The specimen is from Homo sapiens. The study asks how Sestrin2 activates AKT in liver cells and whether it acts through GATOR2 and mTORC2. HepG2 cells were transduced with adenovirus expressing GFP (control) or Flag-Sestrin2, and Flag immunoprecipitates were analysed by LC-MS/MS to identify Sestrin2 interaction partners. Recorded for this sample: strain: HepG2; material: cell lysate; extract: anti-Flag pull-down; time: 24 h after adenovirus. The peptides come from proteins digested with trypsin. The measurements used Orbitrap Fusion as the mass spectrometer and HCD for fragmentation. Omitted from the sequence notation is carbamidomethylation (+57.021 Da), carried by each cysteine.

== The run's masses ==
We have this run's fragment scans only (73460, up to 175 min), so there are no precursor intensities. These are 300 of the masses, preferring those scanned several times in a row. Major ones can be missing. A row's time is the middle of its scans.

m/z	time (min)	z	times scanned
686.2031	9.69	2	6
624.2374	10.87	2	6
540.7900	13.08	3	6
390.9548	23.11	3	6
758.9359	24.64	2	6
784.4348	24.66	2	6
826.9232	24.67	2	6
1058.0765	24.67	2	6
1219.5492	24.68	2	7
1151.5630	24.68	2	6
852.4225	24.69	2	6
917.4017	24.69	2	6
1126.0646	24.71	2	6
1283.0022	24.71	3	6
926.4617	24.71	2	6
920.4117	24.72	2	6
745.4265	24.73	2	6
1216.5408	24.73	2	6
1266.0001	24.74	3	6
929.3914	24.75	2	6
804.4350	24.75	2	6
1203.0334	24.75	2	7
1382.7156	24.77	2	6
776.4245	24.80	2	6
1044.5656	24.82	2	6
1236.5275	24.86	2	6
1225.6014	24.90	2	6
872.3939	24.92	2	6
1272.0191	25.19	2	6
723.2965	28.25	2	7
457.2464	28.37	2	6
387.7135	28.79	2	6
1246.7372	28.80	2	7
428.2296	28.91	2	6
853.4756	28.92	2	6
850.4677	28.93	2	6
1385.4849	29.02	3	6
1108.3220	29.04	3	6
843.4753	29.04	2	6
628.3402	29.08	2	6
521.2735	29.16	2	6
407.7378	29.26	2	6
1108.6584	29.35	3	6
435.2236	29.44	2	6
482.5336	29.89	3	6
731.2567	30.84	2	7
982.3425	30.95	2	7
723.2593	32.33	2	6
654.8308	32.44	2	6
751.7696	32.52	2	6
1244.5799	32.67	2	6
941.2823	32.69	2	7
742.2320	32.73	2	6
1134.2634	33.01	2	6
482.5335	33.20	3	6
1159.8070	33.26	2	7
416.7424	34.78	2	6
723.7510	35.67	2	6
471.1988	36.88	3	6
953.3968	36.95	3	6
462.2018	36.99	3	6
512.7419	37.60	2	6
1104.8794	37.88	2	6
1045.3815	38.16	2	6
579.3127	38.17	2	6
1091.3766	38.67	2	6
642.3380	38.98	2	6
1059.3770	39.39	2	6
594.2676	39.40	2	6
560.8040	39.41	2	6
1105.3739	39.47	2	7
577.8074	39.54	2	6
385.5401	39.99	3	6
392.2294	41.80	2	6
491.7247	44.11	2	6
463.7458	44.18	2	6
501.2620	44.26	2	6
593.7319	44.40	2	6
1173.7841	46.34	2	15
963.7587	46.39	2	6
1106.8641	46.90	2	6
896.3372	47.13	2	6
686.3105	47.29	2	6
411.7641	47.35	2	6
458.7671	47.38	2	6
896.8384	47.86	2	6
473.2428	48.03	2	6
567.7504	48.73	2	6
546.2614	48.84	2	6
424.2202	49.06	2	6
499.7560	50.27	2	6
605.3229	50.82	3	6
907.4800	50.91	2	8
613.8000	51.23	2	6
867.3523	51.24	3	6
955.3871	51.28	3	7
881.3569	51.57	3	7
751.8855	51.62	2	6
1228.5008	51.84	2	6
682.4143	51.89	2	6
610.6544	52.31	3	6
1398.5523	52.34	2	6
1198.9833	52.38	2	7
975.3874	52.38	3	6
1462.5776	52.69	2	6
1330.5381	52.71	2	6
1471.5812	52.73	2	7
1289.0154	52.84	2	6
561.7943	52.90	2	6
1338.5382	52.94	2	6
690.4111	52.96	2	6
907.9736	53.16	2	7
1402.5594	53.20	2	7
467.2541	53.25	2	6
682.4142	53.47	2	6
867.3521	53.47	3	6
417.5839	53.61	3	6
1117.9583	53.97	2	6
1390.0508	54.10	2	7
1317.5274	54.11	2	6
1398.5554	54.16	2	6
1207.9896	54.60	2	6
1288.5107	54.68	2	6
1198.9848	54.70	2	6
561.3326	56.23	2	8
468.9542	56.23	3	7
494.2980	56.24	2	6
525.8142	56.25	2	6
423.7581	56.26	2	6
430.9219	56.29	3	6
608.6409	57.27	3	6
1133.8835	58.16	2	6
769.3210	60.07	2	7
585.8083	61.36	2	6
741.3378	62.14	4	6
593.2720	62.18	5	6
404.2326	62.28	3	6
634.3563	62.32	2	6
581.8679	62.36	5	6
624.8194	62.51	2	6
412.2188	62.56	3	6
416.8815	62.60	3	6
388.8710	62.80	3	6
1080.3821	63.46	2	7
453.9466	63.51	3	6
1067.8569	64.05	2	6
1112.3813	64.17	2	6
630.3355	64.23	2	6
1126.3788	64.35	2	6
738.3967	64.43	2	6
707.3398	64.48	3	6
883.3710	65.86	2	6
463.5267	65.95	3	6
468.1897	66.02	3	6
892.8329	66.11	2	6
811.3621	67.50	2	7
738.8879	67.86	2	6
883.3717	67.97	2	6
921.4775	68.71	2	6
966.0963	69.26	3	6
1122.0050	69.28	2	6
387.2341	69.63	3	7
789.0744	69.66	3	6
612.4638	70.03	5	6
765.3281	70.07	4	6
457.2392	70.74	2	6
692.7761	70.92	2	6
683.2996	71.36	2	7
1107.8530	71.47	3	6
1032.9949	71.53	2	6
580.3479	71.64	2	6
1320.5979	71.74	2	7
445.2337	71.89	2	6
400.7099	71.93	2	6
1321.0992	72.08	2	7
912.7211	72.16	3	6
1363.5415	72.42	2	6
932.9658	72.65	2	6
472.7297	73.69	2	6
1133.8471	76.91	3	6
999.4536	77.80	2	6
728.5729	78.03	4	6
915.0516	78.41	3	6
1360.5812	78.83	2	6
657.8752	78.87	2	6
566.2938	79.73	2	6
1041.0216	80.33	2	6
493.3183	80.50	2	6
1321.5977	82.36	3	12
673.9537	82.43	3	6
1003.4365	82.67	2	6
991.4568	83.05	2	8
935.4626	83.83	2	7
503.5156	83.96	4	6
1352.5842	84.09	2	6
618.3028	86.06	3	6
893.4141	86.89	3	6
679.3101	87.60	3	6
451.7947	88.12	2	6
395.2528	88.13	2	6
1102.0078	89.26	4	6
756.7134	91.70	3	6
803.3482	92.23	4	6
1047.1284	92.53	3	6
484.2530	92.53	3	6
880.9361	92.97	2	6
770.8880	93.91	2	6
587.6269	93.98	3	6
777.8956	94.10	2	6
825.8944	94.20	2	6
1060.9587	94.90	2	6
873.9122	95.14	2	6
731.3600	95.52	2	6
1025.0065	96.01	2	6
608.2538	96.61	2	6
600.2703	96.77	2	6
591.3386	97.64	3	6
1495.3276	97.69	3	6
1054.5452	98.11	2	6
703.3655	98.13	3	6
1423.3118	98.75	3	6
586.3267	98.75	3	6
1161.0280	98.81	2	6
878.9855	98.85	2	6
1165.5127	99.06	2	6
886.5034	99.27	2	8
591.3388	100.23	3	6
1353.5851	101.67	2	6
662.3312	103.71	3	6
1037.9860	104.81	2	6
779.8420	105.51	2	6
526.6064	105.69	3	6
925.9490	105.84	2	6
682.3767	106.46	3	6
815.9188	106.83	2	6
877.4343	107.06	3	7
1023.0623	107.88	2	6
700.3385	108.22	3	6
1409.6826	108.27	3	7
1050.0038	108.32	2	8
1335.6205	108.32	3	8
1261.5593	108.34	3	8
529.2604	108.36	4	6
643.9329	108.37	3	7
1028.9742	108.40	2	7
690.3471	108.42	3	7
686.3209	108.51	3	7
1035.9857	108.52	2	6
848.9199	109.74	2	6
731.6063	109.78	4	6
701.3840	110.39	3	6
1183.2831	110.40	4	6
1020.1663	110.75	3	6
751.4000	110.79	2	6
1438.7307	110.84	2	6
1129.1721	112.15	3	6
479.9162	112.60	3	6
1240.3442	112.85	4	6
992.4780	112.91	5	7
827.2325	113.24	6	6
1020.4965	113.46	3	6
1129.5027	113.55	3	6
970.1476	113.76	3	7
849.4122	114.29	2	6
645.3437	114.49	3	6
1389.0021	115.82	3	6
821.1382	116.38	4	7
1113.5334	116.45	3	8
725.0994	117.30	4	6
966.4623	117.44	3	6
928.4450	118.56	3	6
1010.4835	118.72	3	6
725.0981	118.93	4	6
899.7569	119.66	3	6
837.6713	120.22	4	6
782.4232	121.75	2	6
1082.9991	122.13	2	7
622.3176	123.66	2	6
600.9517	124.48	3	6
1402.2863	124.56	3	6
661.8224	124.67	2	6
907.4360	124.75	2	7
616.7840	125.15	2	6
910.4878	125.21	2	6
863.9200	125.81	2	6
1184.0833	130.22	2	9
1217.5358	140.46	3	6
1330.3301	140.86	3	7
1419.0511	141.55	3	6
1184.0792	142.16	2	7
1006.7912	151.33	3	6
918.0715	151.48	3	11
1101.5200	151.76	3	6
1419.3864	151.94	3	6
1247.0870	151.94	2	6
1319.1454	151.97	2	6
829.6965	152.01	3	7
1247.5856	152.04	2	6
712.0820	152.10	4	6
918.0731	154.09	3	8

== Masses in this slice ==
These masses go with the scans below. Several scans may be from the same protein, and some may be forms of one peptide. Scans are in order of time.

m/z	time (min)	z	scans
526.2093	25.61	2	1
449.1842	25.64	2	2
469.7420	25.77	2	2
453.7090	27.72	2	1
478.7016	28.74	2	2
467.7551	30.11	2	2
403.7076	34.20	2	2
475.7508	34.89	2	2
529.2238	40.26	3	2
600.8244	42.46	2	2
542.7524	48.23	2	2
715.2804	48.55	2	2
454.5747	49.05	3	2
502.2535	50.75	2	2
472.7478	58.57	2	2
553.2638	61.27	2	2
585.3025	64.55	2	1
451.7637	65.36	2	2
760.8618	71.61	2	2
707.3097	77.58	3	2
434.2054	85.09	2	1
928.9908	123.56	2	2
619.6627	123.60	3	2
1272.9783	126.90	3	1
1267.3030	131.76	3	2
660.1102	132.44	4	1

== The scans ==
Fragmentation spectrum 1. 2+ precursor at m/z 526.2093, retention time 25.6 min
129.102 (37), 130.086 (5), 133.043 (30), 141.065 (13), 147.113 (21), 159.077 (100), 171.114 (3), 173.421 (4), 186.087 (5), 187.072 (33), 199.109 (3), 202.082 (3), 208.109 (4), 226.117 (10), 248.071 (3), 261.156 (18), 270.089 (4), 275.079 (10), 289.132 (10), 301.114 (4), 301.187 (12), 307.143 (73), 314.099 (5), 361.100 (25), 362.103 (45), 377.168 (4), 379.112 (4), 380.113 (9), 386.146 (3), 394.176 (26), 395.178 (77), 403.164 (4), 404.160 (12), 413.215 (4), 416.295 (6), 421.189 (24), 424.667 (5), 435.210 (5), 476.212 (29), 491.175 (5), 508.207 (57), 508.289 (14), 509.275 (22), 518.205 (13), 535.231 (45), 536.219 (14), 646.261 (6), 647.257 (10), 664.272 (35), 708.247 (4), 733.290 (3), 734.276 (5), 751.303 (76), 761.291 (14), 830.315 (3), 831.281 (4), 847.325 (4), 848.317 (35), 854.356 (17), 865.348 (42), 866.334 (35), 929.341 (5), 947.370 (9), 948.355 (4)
Peak assignments: {"y1-H2O": 129.102, "y1-NH3": 130.086, "Imm-C(cam)": 133.043, "y1": 147.113, "a2": 159.077, "internal AN": 186.087, "b2": 187.072, "internal NS": 202.082, "y2": 261.156, "internal NC": 275.079, "b3": 301.114, "y3-NH3": 404.160, "y3": 421.189, "y7-NH3^2": 424.667, "y4-NH3": 518.205, "y4": 535.231, "y5-H2O": 646.261, "y5": 664.272, "y6-H2O": 733.290, "y6-NH3": 734.276, "y6": 751.303, "y7-NH3": 848.317, "y7": 865.348}
ID: DANSENCNK
Confidence in the match: 0.99
Close rivals: none

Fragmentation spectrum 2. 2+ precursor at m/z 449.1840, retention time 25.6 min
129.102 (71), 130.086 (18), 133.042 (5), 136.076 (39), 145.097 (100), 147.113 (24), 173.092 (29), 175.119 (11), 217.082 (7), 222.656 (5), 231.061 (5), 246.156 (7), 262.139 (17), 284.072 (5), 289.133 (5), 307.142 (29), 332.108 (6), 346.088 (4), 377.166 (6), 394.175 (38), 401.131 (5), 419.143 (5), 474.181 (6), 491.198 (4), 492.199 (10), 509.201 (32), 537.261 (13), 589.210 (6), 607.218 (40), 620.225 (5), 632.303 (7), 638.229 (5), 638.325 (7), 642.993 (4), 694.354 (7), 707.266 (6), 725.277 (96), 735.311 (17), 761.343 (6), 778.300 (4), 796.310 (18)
Peak assignments: {"y1-H2O": 129.102, "y1-NH3": 130.086, "Imm-C(cam)": 133.042, "a2": 145.097, "y1": 147.113, "b2": 173.092, "internal SE": 217.082, "y2-H2O": 289.133, "y2": 307.142, "internal SED": 332.108, "y3": 394.175, "internal SEDS": 419.143, "y4-H2O": 491.198, "y4": 509.201, "y5-H2O": 620.225, "y6-H2O": 707.266, "y6": 725.277, "y7-H2O": 778.300, "y7": 796.310}
ID: TASEDSCK
Confidence in the match: 0.99
Close rivals: none

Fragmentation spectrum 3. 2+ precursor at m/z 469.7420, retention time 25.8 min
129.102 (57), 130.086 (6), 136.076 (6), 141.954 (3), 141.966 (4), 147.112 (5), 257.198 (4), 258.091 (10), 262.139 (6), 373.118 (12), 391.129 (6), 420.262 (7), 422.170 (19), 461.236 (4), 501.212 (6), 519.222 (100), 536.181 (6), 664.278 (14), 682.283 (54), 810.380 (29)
Peak assignments: {"y1-H2O": 129.102, "y1-NH3": 130.086, "Imm-Y": 136.076, "y1": 147.112, "b2": 257.198, "internal PC": 258.091, "y2": 262.139, "internal PCD": 373.118, "b3": 420.262, "y3": 422.170, "y4-H2O": 501.212, "y4": 519.222, "internal YPCD": 536.181, "y5-H2O": 664.278, "y5": 682.283, "y6": 810.380}
ID: KKYPCDK
Confidence in the match: 0.99
Close rivals: none

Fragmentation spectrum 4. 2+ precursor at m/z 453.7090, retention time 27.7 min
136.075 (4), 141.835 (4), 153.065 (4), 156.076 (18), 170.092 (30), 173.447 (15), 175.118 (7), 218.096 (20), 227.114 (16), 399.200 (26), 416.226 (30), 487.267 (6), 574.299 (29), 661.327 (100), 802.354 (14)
Peak assignments: {"y1": 175.118, "a2": 218.096, "y4-NH3": 399.200, "y4": 416.226, "y5": 487.267, "y6": 574.299, "y7": 661.327}
ID: NMSSAPGSR
Confidence in the match: 0.99
Close rivals: none

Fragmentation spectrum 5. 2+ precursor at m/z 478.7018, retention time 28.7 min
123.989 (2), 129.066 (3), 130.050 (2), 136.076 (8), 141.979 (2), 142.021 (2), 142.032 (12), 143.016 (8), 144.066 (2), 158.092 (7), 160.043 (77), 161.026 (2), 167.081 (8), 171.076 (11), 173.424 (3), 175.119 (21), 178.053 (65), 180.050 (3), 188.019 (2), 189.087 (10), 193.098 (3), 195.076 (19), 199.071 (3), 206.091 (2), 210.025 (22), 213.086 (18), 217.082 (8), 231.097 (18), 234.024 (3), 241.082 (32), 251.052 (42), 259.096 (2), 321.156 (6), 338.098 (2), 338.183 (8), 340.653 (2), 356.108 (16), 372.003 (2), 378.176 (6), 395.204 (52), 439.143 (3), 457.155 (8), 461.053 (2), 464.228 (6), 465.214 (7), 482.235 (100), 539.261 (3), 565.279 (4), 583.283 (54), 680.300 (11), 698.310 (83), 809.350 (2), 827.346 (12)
Peak assignments: {"Imm-Y": 136.076, "y1-NH3": 158.092, "internal TS-H2O": 171.076, "y1": 175.119, "internal TS": 189.087, "internal DT-H2O": 199.071, "internal DT": 217.082, "a2": 231.097, "b2-H2O": 241.082, "b2": 259.096, "y2-NH3": 321.156, "y2": 338.183, "y6-H2O^2": 340.653, "b3-H2O": 356.108, "y3-NH3": 378.176, "y3": 395.204, "b4-H2O": 457.155, "y4-H2O": 464.228, "y4-NH3": 465.214, "y4": 482.235, "y5-H2O": 565.279, "y5": 583.283, "y6-H2O": 680.300, "y6": 698.310, "y7-H2O": 809.350, "y7": 827.346}
ID: EEDTSGYR
Confidence in the match: 0.99
Close rivals: none

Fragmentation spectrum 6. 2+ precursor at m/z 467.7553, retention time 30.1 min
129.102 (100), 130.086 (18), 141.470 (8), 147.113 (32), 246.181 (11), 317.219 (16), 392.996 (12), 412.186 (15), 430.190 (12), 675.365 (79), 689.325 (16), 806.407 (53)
Peak assignments: {"y1-H2O": 129.102, "y1-NH3": 130.086, "y1": 147.113, "y2": 246.181, "y3": 317.219, "y7": 675.365, "b7": 689.325, "y8": 806.407}
ID: KMSAAEAVK
Confidence in the match: 0.99
Close rivals: none

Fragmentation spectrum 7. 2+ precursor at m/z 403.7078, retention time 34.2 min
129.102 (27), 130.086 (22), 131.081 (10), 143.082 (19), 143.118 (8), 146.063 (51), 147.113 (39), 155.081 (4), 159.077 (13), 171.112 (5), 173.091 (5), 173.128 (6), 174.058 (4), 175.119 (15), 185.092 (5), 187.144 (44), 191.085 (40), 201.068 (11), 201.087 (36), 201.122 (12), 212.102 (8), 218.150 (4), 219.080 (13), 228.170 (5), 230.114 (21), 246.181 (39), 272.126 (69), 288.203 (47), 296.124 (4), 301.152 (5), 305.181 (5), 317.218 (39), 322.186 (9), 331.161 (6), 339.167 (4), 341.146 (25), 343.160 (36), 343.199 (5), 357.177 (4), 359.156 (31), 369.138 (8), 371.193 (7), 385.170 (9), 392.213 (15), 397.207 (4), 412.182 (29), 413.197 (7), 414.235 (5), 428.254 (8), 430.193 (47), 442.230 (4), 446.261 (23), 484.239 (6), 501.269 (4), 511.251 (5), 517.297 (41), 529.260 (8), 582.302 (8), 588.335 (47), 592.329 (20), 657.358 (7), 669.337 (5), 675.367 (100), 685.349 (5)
Compared with scan 6, this peptide measures about 128.09 Da lighter. Shared peaks include that scan's y1, y2, y3 and y7.
Peak assignments: {"y1-H2O": 129.102, "y1-NH3": 130.086, "y1": 147.113, "a2": 191.085, "b2-H2O": 201.068, "internal SAA-H2O": 212.102, "b2": 219.080, "y2-H2O": 228.170, "internal SAA": 230.114, "y2": 246.181, "internal AAE": 272.126, "y3": 317.218, "internal AAEA": 343.160, "internal SAAE": 359.156, "internal AEAV": 371.193, "y4-H2O": 428.254, "y4": 446.261, "y5": 517.297, "y6": 588.335, "y7-H2O": 657.358, "y7": 675.367}
ID: MSAAEAVK
Confidence in the match: 0.99
Close rivals: none

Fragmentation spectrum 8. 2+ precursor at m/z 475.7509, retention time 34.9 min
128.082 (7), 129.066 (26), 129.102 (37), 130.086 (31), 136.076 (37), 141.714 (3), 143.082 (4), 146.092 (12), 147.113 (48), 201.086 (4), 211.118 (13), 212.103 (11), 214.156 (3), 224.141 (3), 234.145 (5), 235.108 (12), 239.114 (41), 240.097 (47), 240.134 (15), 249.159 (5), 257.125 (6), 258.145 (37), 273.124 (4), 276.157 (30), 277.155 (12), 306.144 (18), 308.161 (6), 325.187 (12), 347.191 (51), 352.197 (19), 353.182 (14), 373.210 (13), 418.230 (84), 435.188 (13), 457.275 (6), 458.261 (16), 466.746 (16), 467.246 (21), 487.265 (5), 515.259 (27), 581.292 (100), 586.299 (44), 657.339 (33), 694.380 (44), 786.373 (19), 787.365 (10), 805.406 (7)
Peak assignments: {"y1-H2O": 129.102, "y1-NH3": 130.086, "Imm-Y": 136.076, "internal AA": 143.082, "y1": 147.113, "internal AE": 201.086, "internal YA": 235.108, "b2-H2O": 239.114, "b2-NH3": 240.097, "internal IY-CO": 249.159, "b2": 257.125, "y2-H2O": 258.145, "y2": 276.157, "internal IY": 277.155, "internal YAA": 306.144, "y3": 347.191, "b3-H2O": 352.197, "b3-NH3": 353.182, "y4": 418.230, "internal YAAE": 435.188, "precursor-H2O^2": 466.746, "b4-H2O": 515.259, "y5": 581.292, "b5-H2O": 586.299, "b6-H2O": 657.339, "y6": 694.380, "b7-H2O": 786.373, "b7-NH3": 787.365, "y7-NH3": 805.406}
ID: QQIYAAEK
Confidence in the match: 0.99
Close rivals: none

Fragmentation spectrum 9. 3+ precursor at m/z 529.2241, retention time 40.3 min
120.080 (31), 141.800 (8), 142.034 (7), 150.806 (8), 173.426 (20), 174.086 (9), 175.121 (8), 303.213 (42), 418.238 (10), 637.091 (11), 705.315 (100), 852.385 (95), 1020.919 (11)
Peak assignments: {"Imm-F": 120.080, "a2": 174.086, "y1": 175.121, "y2": 303.213, "y3": 418.238, "y6": 705.315, "y7": 852.385}
ID: NSQGSEMFGDDDKR
Confidence in the match: 0.90
Close rivals: none

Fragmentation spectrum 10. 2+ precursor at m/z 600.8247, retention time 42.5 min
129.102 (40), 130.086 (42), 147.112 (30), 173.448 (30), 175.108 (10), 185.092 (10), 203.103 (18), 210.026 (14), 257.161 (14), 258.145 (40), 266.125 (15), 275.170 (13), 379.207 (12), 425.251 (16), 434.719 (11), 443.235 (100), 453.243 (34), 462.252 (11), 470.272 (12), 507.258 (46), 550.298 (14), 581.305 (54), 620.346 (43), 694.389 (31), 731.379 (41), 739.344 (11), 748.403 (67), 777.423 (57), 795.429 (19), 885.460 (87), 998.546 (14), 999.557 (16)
Peak assignments: {"y1-H2O": 129.102, "y1-NH3": 130.086, "y1": 147.112, "a2": 175.108, "b2-H2O": 185.092, "b2": 203.103, "y2-H2O": 257.161, "y2-NH3": 258.145, "internal HQ": 266.125, "y2": 275.170, "internal IHQ": 379.207, "a4": 425.251, "y7-NH3^2": 434.719, "y7^2": 443.235, "b4": 453.243, "y4": 507.258, "y9^2": 550.298, "b5": 581.305, "y5": 620.346, "b6": 694.389, "y6-NH3": 731.379, "y6": 748.403, "b7-H2O": 777.423, "b7": 795.429, "y7": 885.460, "y8": 998.546, "y8 M+1": 999.557}
ID: TTIHQLTMQK
Confidence in the match: 0.99
Close rivals: none

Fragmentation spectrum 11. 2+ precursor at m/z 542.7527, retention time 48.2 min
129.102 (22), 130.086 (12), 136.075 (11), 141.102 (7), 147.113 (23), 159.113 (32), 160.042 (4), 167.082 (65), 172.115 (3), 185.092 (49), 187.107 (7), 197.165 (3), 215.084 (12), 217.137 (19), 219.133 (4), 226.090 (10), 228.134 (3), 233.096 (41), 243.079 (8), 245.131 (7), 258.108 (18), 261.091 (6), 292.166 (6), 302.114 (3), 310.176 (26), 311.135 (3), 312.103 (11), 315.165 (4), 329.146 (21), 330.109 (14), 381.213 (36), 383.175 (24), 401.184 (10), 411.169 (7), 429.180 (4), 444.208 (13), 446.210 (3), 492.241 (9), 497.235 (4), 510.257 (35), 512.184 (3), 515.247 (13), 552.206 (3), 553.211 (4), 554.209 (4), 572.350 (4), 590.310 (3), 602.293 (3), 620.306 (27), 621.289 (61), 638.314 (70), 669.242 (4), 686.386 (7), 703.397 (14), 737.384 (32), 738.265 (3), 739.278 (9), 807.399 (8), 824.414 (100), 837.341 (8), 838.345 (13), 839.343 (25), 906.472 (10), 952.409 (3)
Peak assignments: {"y1-H2O": 129.102, "y1-NH3": 130.086, "Imm-Y": 136.075, "y1": 147.113, "internal SV-CO": 159.113, "internal SV": 187.107, "internal VQ": 228.134, "a2": 233.096, "b2-H2O": 243.079, "internal QE": 258.108, "b2": 261.091, "y2-H2O": 292.166, "y2": 310.176, "internal QEA-H2O": 311.135, "internal SVQ": 315.165, "internal QEA": 329.146, "b3-H2O": 330.109, "y3": 381.213, "b4-H2O": 429.180, "internal SVQE": 444.208, "internal MSVQ": 446.210, "y4-H2O": 492.241, "y4": 510.257, "y5-H2O": 620.306, "y5-NH3": 621.289, "y5": 638.314, "y6": 737.384, "y7": 824.414}
ID: EMSVQEAYK
Confidence in the match: 0.99
Close rivals: none

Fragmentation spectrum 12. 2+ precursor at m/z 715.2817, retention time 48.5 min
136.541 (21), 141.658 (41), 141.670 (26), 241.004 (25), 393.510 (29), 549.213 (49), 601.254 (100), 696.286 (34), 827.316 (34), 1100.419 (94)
Peak assignments: {"y5": 549.213, "y6": 696.286, "y7": 827.316, "y10": 1100.419}
ID: NSQGSEMFGDDDK
Confidence in the match: 0.90
Close rivals: none

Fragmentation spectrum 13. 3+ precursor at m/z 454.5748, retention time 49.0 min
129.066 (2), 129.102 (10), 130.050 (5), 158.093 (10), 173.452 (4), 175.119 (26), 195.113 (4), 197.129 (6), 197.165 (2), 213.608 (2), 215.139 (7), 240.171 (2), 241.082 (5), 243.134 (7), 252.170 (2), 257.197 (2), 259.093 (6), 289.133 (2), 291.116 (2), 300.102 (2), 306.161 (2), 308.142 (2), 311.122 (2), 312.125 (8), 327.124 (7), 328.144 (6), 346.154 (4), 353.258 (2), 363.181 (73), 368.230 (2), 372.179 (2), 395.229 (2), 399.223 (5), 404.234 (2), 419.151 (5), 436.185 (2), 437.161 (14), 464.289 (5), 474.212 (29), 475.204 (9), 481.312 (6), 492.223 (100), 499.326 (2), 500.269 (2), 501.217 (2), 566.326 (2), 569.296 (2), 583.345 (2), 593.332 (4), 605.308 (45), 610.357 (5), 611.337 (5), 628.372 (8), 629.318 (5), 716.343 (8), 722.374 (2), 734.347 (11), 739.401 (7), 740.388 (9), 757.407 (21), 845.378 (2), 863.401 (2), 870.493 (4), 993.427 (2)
Peak assignments: {"b2^2": 129.102, "y1-NH3": 158.093, "y1": 175.119, "internal LE-CO": 215.139, "b2-NH3": 240.171, "internal EE-H2O": 241.082, "internal LE": 243.134, "b2": 257.197, "internal EE": 259.093, "y2-NH3": 289.133, "y2": 306.161, "y3-NH3": 346.154, "b3-NH3": 353.258, "y3": 363.181, "internal LEE": 372.179, "y4-H2O": 474.212, "b4-H2O": 481.312, "y4": 492.223, "b4": 499.326, "b8^2": 500.269, "internal LEEE": 501.217, "y5": 605.308, "b5-H2O": 610.357, "b5-NH3": 611.337, "b5": 628.372, "y6-H2O": 716.343, "y6": 734.347, "b6-H2O": 739.401, "b6-NH3": 740.388, "b6": 757.407, "y7-H2O": 845.378, "y7": 863.401, "b7": 870.493}
ID: KKLEEELEGMR
Confidence in the match: 0.99
Close rivals: none

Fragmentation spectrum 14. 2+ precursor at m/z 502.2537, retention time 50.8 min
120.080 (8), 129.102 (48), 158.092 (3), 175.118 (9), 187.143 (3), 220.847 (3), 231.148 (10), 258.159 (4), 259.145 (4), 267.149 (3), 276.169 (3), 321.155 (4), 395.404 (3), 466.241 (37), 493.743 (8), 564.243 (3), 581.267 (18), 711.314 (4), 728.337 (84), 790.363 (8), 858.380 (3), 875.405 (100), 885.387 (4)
Peak assignments: {"Imm-F": 120.080, "y1-NH3": 158.092, "y1": 175.118, "b2-H2O": 258.159, "b2-NH3": 259.145, "b2": 276.169, "y2-NH3": 321.155, "y3": 466.241, "precursor-NH3^2": 493.743, "y4-NH3": 564.243, "y4": 581.267, "y5-NH3": 711.314, "y5": 728.337, "y6-NH3": 858.380, "y6": 875.405}
ID: KFFDQYR
Confidence in the match: 0.99
Close rivals: none

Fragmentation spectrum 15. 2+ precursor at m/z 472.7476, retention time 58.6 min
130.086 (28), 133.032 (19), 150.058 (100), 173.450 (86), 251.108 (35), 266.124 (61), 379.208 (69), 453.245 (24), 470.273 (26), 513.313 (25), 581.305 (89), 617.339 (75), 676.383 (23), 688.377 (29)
Compared with scan 10, the neutral mass is about 256.15 Da lighter. The peaks in common include that scan's b4 and b5. Moved by the same mass: scan 10's y4 to 251.108 (y2 here).
Peak assignments: {"y1": 150.058, "y2": 251.108, "internal IHQ": 379.208, "b4": 453.245, "b5": 581.305, "b6-H2O": 676.383}
ID: TTIHQLTM
Confidence in the match: 0.99
Close rivals: none

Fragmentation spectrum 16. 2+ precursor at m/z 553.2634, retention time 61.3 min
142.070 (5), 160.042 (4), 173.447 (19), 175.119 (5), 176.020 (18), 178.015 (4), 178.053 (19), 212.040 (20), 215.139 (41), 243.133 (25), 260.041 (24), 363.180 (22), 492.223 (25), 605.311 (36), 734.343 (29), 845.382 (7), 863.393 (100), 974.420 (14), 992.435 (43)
Relative to scan 13, this peptide measures about 256.19 Da lighter. Recurring here: scan 13's y1, y3, y4, y5, y6 and y7. Moved by the same mass: scan 13's b4 to 243.133 (b2 here).
Peak assignments: {"y1": 175.119, "a2": 215.139, "b2": 243.133, "y3": 363.180, "y4": 492.223, "y5": 605.311, "y6": 734.343, "y7-H2O": 845.382, "y7": 863.393, "y8-H2O": 974.420, "y8": 992.435}
ID: LEEELEGMR
Confidence in the match: 0.99
Close rivals: none

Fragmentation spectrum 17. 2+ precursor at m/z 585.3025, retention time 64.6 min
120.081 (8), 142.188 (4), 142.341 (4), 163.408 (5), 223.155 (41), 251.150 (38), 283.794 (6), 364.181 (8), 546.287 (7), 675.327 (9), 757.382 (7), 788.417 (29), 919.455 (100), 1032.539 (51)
Peak assignments: {"a2": 223.155, "b2": 251.150, "b3-H2O": 364.181, "y4": 546.287, "y5": 675.327, "y6": 788.417, "y7": 919.455, "y8": 1032.539}
ID: HLMLEEELR
Confidence in the match: 0.99
Close rivals: none

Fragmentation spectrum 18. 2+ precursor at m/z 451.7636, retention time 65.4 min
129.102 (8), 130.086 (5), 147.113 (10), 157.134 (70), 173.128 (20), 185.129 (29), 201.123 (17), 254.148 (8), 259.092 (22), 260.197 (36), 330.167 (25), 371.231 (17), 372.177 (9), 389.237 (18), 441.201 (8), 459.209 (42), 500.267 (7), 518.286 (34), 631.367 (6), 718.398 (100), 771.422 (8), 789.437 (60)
Peak assignments: {"y1-H2O": 129.102, "y1-NH3": 130.086, "y1": 147.113, "a2": 157.134, "internal SL-CO": 173.128, "b2": 185.129, "internal SL": 201.123, "b3-H2O": 254.148, "internal EE": 259.092, "y2": 260.197, "internal SLE": 330.167, "y3-H2O": 371.231, "internal LEE": 372.177, "y3": 389.237, "internal SLEE": 459.209, "y4-H2O": 500.267, "y4": 518.286, "y5": 631.367, "y6": 718.398, "y7-H2O": 771.422, "y7": 789.437}
ID: LASLEELK
Confidence in the match: 0.99
Close rivals: none

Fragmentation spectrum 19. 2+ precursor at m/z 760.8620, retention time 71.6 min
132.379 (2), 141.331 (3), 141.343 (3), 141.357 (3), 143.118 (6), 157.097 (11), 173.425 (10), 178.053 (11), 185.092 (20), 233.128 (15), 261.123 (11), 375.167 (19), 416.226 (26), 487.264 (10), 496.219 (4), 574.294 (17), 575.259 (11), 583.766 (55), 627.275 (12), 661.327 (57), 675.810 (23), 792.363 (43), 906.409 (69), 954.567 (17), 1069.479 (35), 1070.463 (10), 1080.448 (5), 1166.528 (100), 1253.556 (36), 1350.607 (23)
Relative to scan 4, the neutral mass is about 614.31 Da heavier. Recurring here: scan 4's y4, y5, y6 and y7.
Peak assignments: {"a2": 143.118, "internal PS-CO": 157.097, "internal PS": 185.092, "internal PY-CO": 233.128, "internal PY": 261.123, "internal PYN": 375.167, "y4": 416.226, "y5": 487.264, "y6": 574.294, "y11-NH3^2": 575.259, "y11^2": 583.766, "y12^2": 627.275, "y7": 661.327, "y13^2": 675.810, "y8": 792.363, "y9": 906.409, "y10": 1069.479, "y11": 1166.528, "y12": 1253.556, "y13": 1350.607}
ID: GLPSPYNMSSAPGSR
Confidence in the match: 0.99
Close rivals: none

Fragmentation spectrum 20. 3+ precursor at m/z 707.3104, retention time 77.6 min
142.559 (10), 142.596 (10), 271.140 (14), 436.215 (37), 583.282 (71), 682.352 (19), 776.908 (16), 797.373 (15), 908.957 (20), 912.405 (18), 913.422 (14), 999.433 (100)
Peak assignments: {"b3": 271.140, "y4": 436.215, "y5": 583.282, "y6": 682.352, "y7": 797.373, "y8": 912.405, "y9": 999.433}
ID: NGVGTSSSMGSGVSDDVFSSSR
Confidence in the match: 0.90
Close rivals: none

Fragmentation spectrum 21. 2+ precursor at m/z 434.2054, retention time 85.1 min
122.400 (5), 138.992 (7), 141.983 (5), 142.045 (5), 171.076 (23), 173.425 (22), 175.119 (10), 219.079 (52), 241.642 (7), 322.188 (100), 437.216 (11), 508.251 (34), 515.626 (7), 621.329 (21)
Peak assignments: {"y1": 175.119, "a2": 219.079, "y2": 322.188, "y3": 437.216, "y4": 508.251, "y5": 621.329}
ID: DMLAN[Deamidated]FR
Confidence in the match: 0.99
Close rivals: none

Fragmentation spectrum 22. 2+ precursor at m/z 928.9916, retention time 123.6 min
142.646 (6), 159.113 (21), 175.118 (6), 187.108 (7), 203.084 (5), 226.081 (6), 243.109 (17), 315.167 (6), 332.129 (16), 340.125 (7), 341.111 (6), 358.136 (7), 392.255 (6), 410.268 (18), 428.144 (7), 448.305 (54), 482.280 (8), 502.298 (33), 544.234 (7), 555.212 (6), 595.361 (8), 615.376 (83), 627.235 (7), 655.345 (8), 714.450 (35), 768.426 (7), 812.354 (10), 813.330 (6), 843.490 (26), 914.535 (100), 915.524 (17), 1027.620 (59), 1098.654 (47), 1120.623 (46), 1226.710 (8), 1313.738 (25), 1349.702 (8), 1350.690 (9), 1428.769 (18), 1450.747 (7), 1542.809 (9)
Peak assignments: {"a2": 159.113, "b2": 187.108, "internal QN": 243.109, "b3": 315.167, "internal QND": 358.136, "y4": 502.298, "b5": 544.234, "y5": 615.376, "y6": 714.450, "b8-H2O": 812.354, "b8-NH3": 813.330, "y7": 843.490, "y8": 914.535, "y9": 1027.620, "y10": 1098.654, "y11": 1226.710, "y12": 1313.738, "y13": 1428.769, "y14": 1542.809}
ID: SVQNDSQAIAEVLNQLK
Confidence in the match: 0.99
Close rivals: none

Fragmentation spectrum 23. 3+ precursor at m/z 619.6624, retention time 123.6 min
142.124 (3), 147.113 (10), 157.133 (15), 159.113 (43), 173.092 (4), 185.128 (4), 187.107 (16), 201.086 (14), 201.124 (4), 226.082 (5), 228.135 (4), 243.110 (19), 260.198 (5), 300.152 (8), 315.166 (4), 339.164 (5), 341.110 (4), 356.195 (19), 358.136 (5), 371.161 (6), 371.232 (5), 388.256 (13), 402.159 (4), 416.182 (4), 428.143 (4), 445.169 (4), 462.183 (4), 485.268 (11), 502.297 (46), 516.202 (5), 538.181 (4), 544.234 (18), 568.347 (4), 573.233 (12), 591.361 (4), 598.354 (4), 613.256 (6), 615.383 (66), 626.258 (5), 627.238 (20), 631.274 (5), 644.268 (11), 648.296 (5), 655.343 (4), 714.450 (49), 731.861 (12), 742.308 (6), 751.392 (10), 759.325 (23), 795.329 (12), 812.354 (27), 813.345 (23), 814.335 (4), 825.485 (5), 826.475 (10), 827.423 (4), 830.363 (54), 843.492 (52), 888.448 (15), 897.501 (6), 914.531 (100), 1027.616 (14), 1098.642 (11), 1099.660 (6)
Same neutral mass as scan 22, in a different charge state and at about the same time. Shared peaks include scan 22's b5, y4, y5, y6, y7, y8, y9 and y10.
Peak assignments: {"y1": 147.113, "internal AI-CO": 157.133, "a2": 159.113, "internal AE-CO": 173.092, "internal AI": 185.128, "b2": 187.107, "internal AE": 201.086, "internal VQ": 228.135, "internal QN": 243.110, "y2": 260.198, "b3": 315.166, "internal LNQ": 356.195, "internal QND": 358.136, "y3-NH3": 371.232, "y3": 388.256, "internal DSQA": 402.159, "internal QNDS": 445.169, "y4-NH3": 485.268, "y4": 502.297, "b5": 544.234, "y5-NH3": 598.354, "b6-H2O": 613.256, "y5": 615.383, "b6": 631.274, "y6": 714.450, "b7-NH3": 742.308, "b7": 759.325, "b8-H2O": 812.354, "b8-NH3": 813.345, "y7-H2O": 825.485, "y7-NH3": 826.475, "y15-NH3^2": 827.423, "b8": 830.363, "y7": 843.492, "y8-NH3": 897.501, "y8": 914.531, "y9": 1027.616, "y10": 1098.642}
ID: SVQNDSQAIAEVLNQLK
Confidence in the match: 0.99
Close rivals: none

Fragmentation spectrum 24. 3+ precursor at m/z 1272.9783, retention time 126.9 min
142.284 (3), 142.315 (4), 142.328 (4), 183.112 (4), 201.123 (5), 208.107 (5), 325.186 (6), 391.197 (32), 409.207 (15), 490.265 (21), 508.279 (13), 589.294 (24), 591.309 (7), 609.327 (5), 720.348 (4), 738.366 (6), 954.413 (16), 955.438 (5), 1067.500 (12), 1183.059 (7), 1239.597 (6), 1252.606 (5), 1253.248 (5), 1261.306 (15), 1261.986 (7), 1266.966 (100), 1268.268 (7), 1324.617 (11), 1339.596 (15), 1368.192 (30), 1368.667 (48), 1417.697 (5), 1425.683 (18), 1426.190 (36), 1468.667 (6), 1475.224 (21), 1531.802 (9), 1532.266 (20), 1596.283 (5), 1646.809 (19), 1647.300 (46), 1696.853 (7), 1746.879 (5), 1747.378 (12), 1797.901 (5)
Peak assignments: {"internal VT-H2O": 183.112, "internal VT": 201.123, "b2-H2O": 208.107, "b3": 325.186, "b4-NH3": 409.207, "b5-NH3": 508.279, "y5": 589.294, "b6-NH3": 609.327, "b7-NH3": 738.366, "y8": 954.413, "y9": 1067.500, "y21^2": 1183.059, "y22^2": 1239.597, "precursor-H2O^3": 1266.966, "y12": 1339.596, "y25^2": 1368.192, "y26^2": 1425.683, "y26^2 M+1": 1426.190, "y13": 1468.667, "y27^2": 1475.224, "y29^2": 1596.283, "y30^2": 1646.809, "y30^2 M+1": 1647.300, "y32^2": 1746.879, "y32^2 M+1": 1747.378}
ID: QPVTVTELVDSGILRPSTVNELESGQISYDEVGER
Confidence in the match: 0.90
Close rivals: none

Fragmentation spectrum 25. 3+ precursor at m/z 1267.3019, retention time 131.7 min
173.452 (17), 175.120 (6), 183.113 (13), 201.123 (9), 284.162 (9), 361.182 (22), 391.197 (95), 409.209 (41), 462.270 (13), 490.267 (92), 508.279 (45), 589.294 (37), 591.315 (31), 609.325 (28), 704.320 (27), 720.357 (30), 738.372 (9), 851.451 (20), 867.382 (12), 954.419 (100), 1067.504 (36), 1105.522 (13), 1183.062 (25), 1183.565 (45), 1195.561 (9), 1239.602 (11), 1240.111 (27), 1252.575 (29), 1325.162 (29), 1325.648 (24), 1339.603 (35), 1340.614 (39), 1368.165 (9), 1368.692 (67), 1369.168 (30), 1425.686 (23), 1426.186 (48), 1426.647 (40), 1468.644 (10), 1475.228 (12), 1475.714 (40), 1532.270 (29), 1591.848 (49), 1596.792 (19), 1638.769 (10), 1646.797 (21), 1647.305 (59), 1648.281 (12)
Compared with scan 24, the neutral mass is about 17.03 Da lighter. The peaks in common include that scan's y12, y13, y21^2, y22^2, y25^2, y26^2, y27^2 and y30^2.
Peak assignments: {"y1": 175.120, "internal VT-H2O": 183.113, "internal VT": 201.123, "y3": 361.182, "b4-H2O": 391.197, "b4": 409.209, "b5-H2O": 490.267, "b5": 508.279, "y5": 589.294, "b6-H2O": 591.315, "b6": 609.325, "y6": 704.320, "b7-H2O": 720.357, "b7": 738.372, "b8": 851.451, "y7": 867.382, "y8": 954.419, "y9": 1067.504, "y21^2": 1183.062, "y21^2 M+1": 1183.565, "y10": 1195.561, "y22^2": 1239.602, "y22^2 M+1": 1240.111, "y11": 1252.575, "y12": 1339.603, "y12 M+1": 1340.614, "y25^2": 1368.165, "y26^2": 1425.686, "y26^2 M+1": 1426.186, "y13": 1468.644, "y27^2": 1475.228, "b15": 1591.848, "y30^2": 1646.797, "y30^2 M+1": 1647.305}
ID: [Gln->pyro-Glu]-QPVTVTELVDSGILRPSTVNELESGQISYDEVGER
Confidence in the match: 0.99
Close rivals: none

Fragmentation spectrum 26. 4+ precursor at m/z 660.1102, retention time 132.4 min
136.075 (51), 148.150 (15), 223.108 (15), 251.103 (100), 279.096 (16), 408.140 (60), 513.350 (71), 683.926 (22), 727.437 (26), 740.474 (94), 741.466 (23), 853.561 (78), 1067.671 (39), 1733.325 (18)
Peak assignments: {"Imm-Y": 136.075, "a2": 251.103, "b2": 279.096, "b3": 408.140, "y4": 513.350, "y12^2": 683.926, "y13^2": 727.437, "y6": 740.474, "y7": 853.561}
ID: DYELQLASYTSGLETLLNIPIKR
Confidence in the match: 0.90
Close rivals: none

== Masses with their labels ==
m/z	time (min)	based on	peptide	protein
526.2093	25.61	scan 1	DANSENCNK	DSP
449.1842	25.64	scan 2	TASEDSCK	DSP
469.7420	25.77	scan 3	KKYPCDK	DSP
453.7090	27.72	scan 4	NMSSAPGSR	DSP
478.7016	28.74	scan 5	EEDTSGYR	DSP
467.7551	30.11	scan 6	KMSAAEAVK	DSP
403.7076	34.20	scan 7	MSAAEAVK	DSP
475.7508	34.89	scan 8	QQIYAAEK	DSP
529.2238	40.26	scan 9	NSQGSEMFGDDDKR	DSP
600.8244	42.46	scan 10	TTIHQLTMQK	DSP
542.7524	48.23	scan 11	EMSVQEAYK	DSP
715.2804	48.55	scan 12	NSQGSEMFGDDDK	DSP
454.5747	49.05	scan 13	KKLEEELEGMR	DSP
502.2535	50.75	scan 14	KFFDQYR	DSP
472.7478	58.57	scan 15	TTIHQLTM	DSP
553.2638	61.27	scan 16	LEEELEGMR	DSP
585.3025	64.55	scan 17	HLMLEEELR	DSP
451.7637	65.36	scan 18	LASLEELK	DSP
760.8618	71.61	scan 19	GLPSPYNMSSAPGSR	DSP
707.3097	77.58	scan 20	NGVGTSSSMGSGVSDDVFSSSR	DSP
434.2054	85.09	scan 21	DMLAN[Deamidated]FR	DSP
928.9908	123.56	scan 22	SVQNDSQAIAEVLNQLK	DSP
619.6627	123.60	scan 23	SVQNDSQAIAEVLNQLK	DSP
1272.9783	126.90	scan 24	QPVTVTELVDSGILRPSTVNELESGQISYDEVGER	DSP
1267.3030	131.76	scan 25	[Gln->pyro-Glu]-QPVTVTELVDSGILRPSTVNELESGQISYDEVGER	DSP
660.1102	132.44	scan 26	DYELQLASYTSGLETLLNIPIKR	DSP

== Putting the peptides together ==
- Scans 1, 2, 3, 4, 5, 6, 7, 8, 9, 10, 11, 12, 13, 14, 15, 16, 17, 18, 19, 20, 21, 22, 23, 24, 25 and 26: 24 peptides of Desmoplakin (DSP, P15924). These scans cover residues 401-407, 593-606, 711-734, 960-982, 1046-1054, 1076-1083, 1375-1392, 1583-1590, 1592-1602, 1717-1725, 2084-2091, 2215-2249, 2476-2484, 2542-2548, 2565-2586, 2706-2714 and 2812-2826 of its 2871 residues.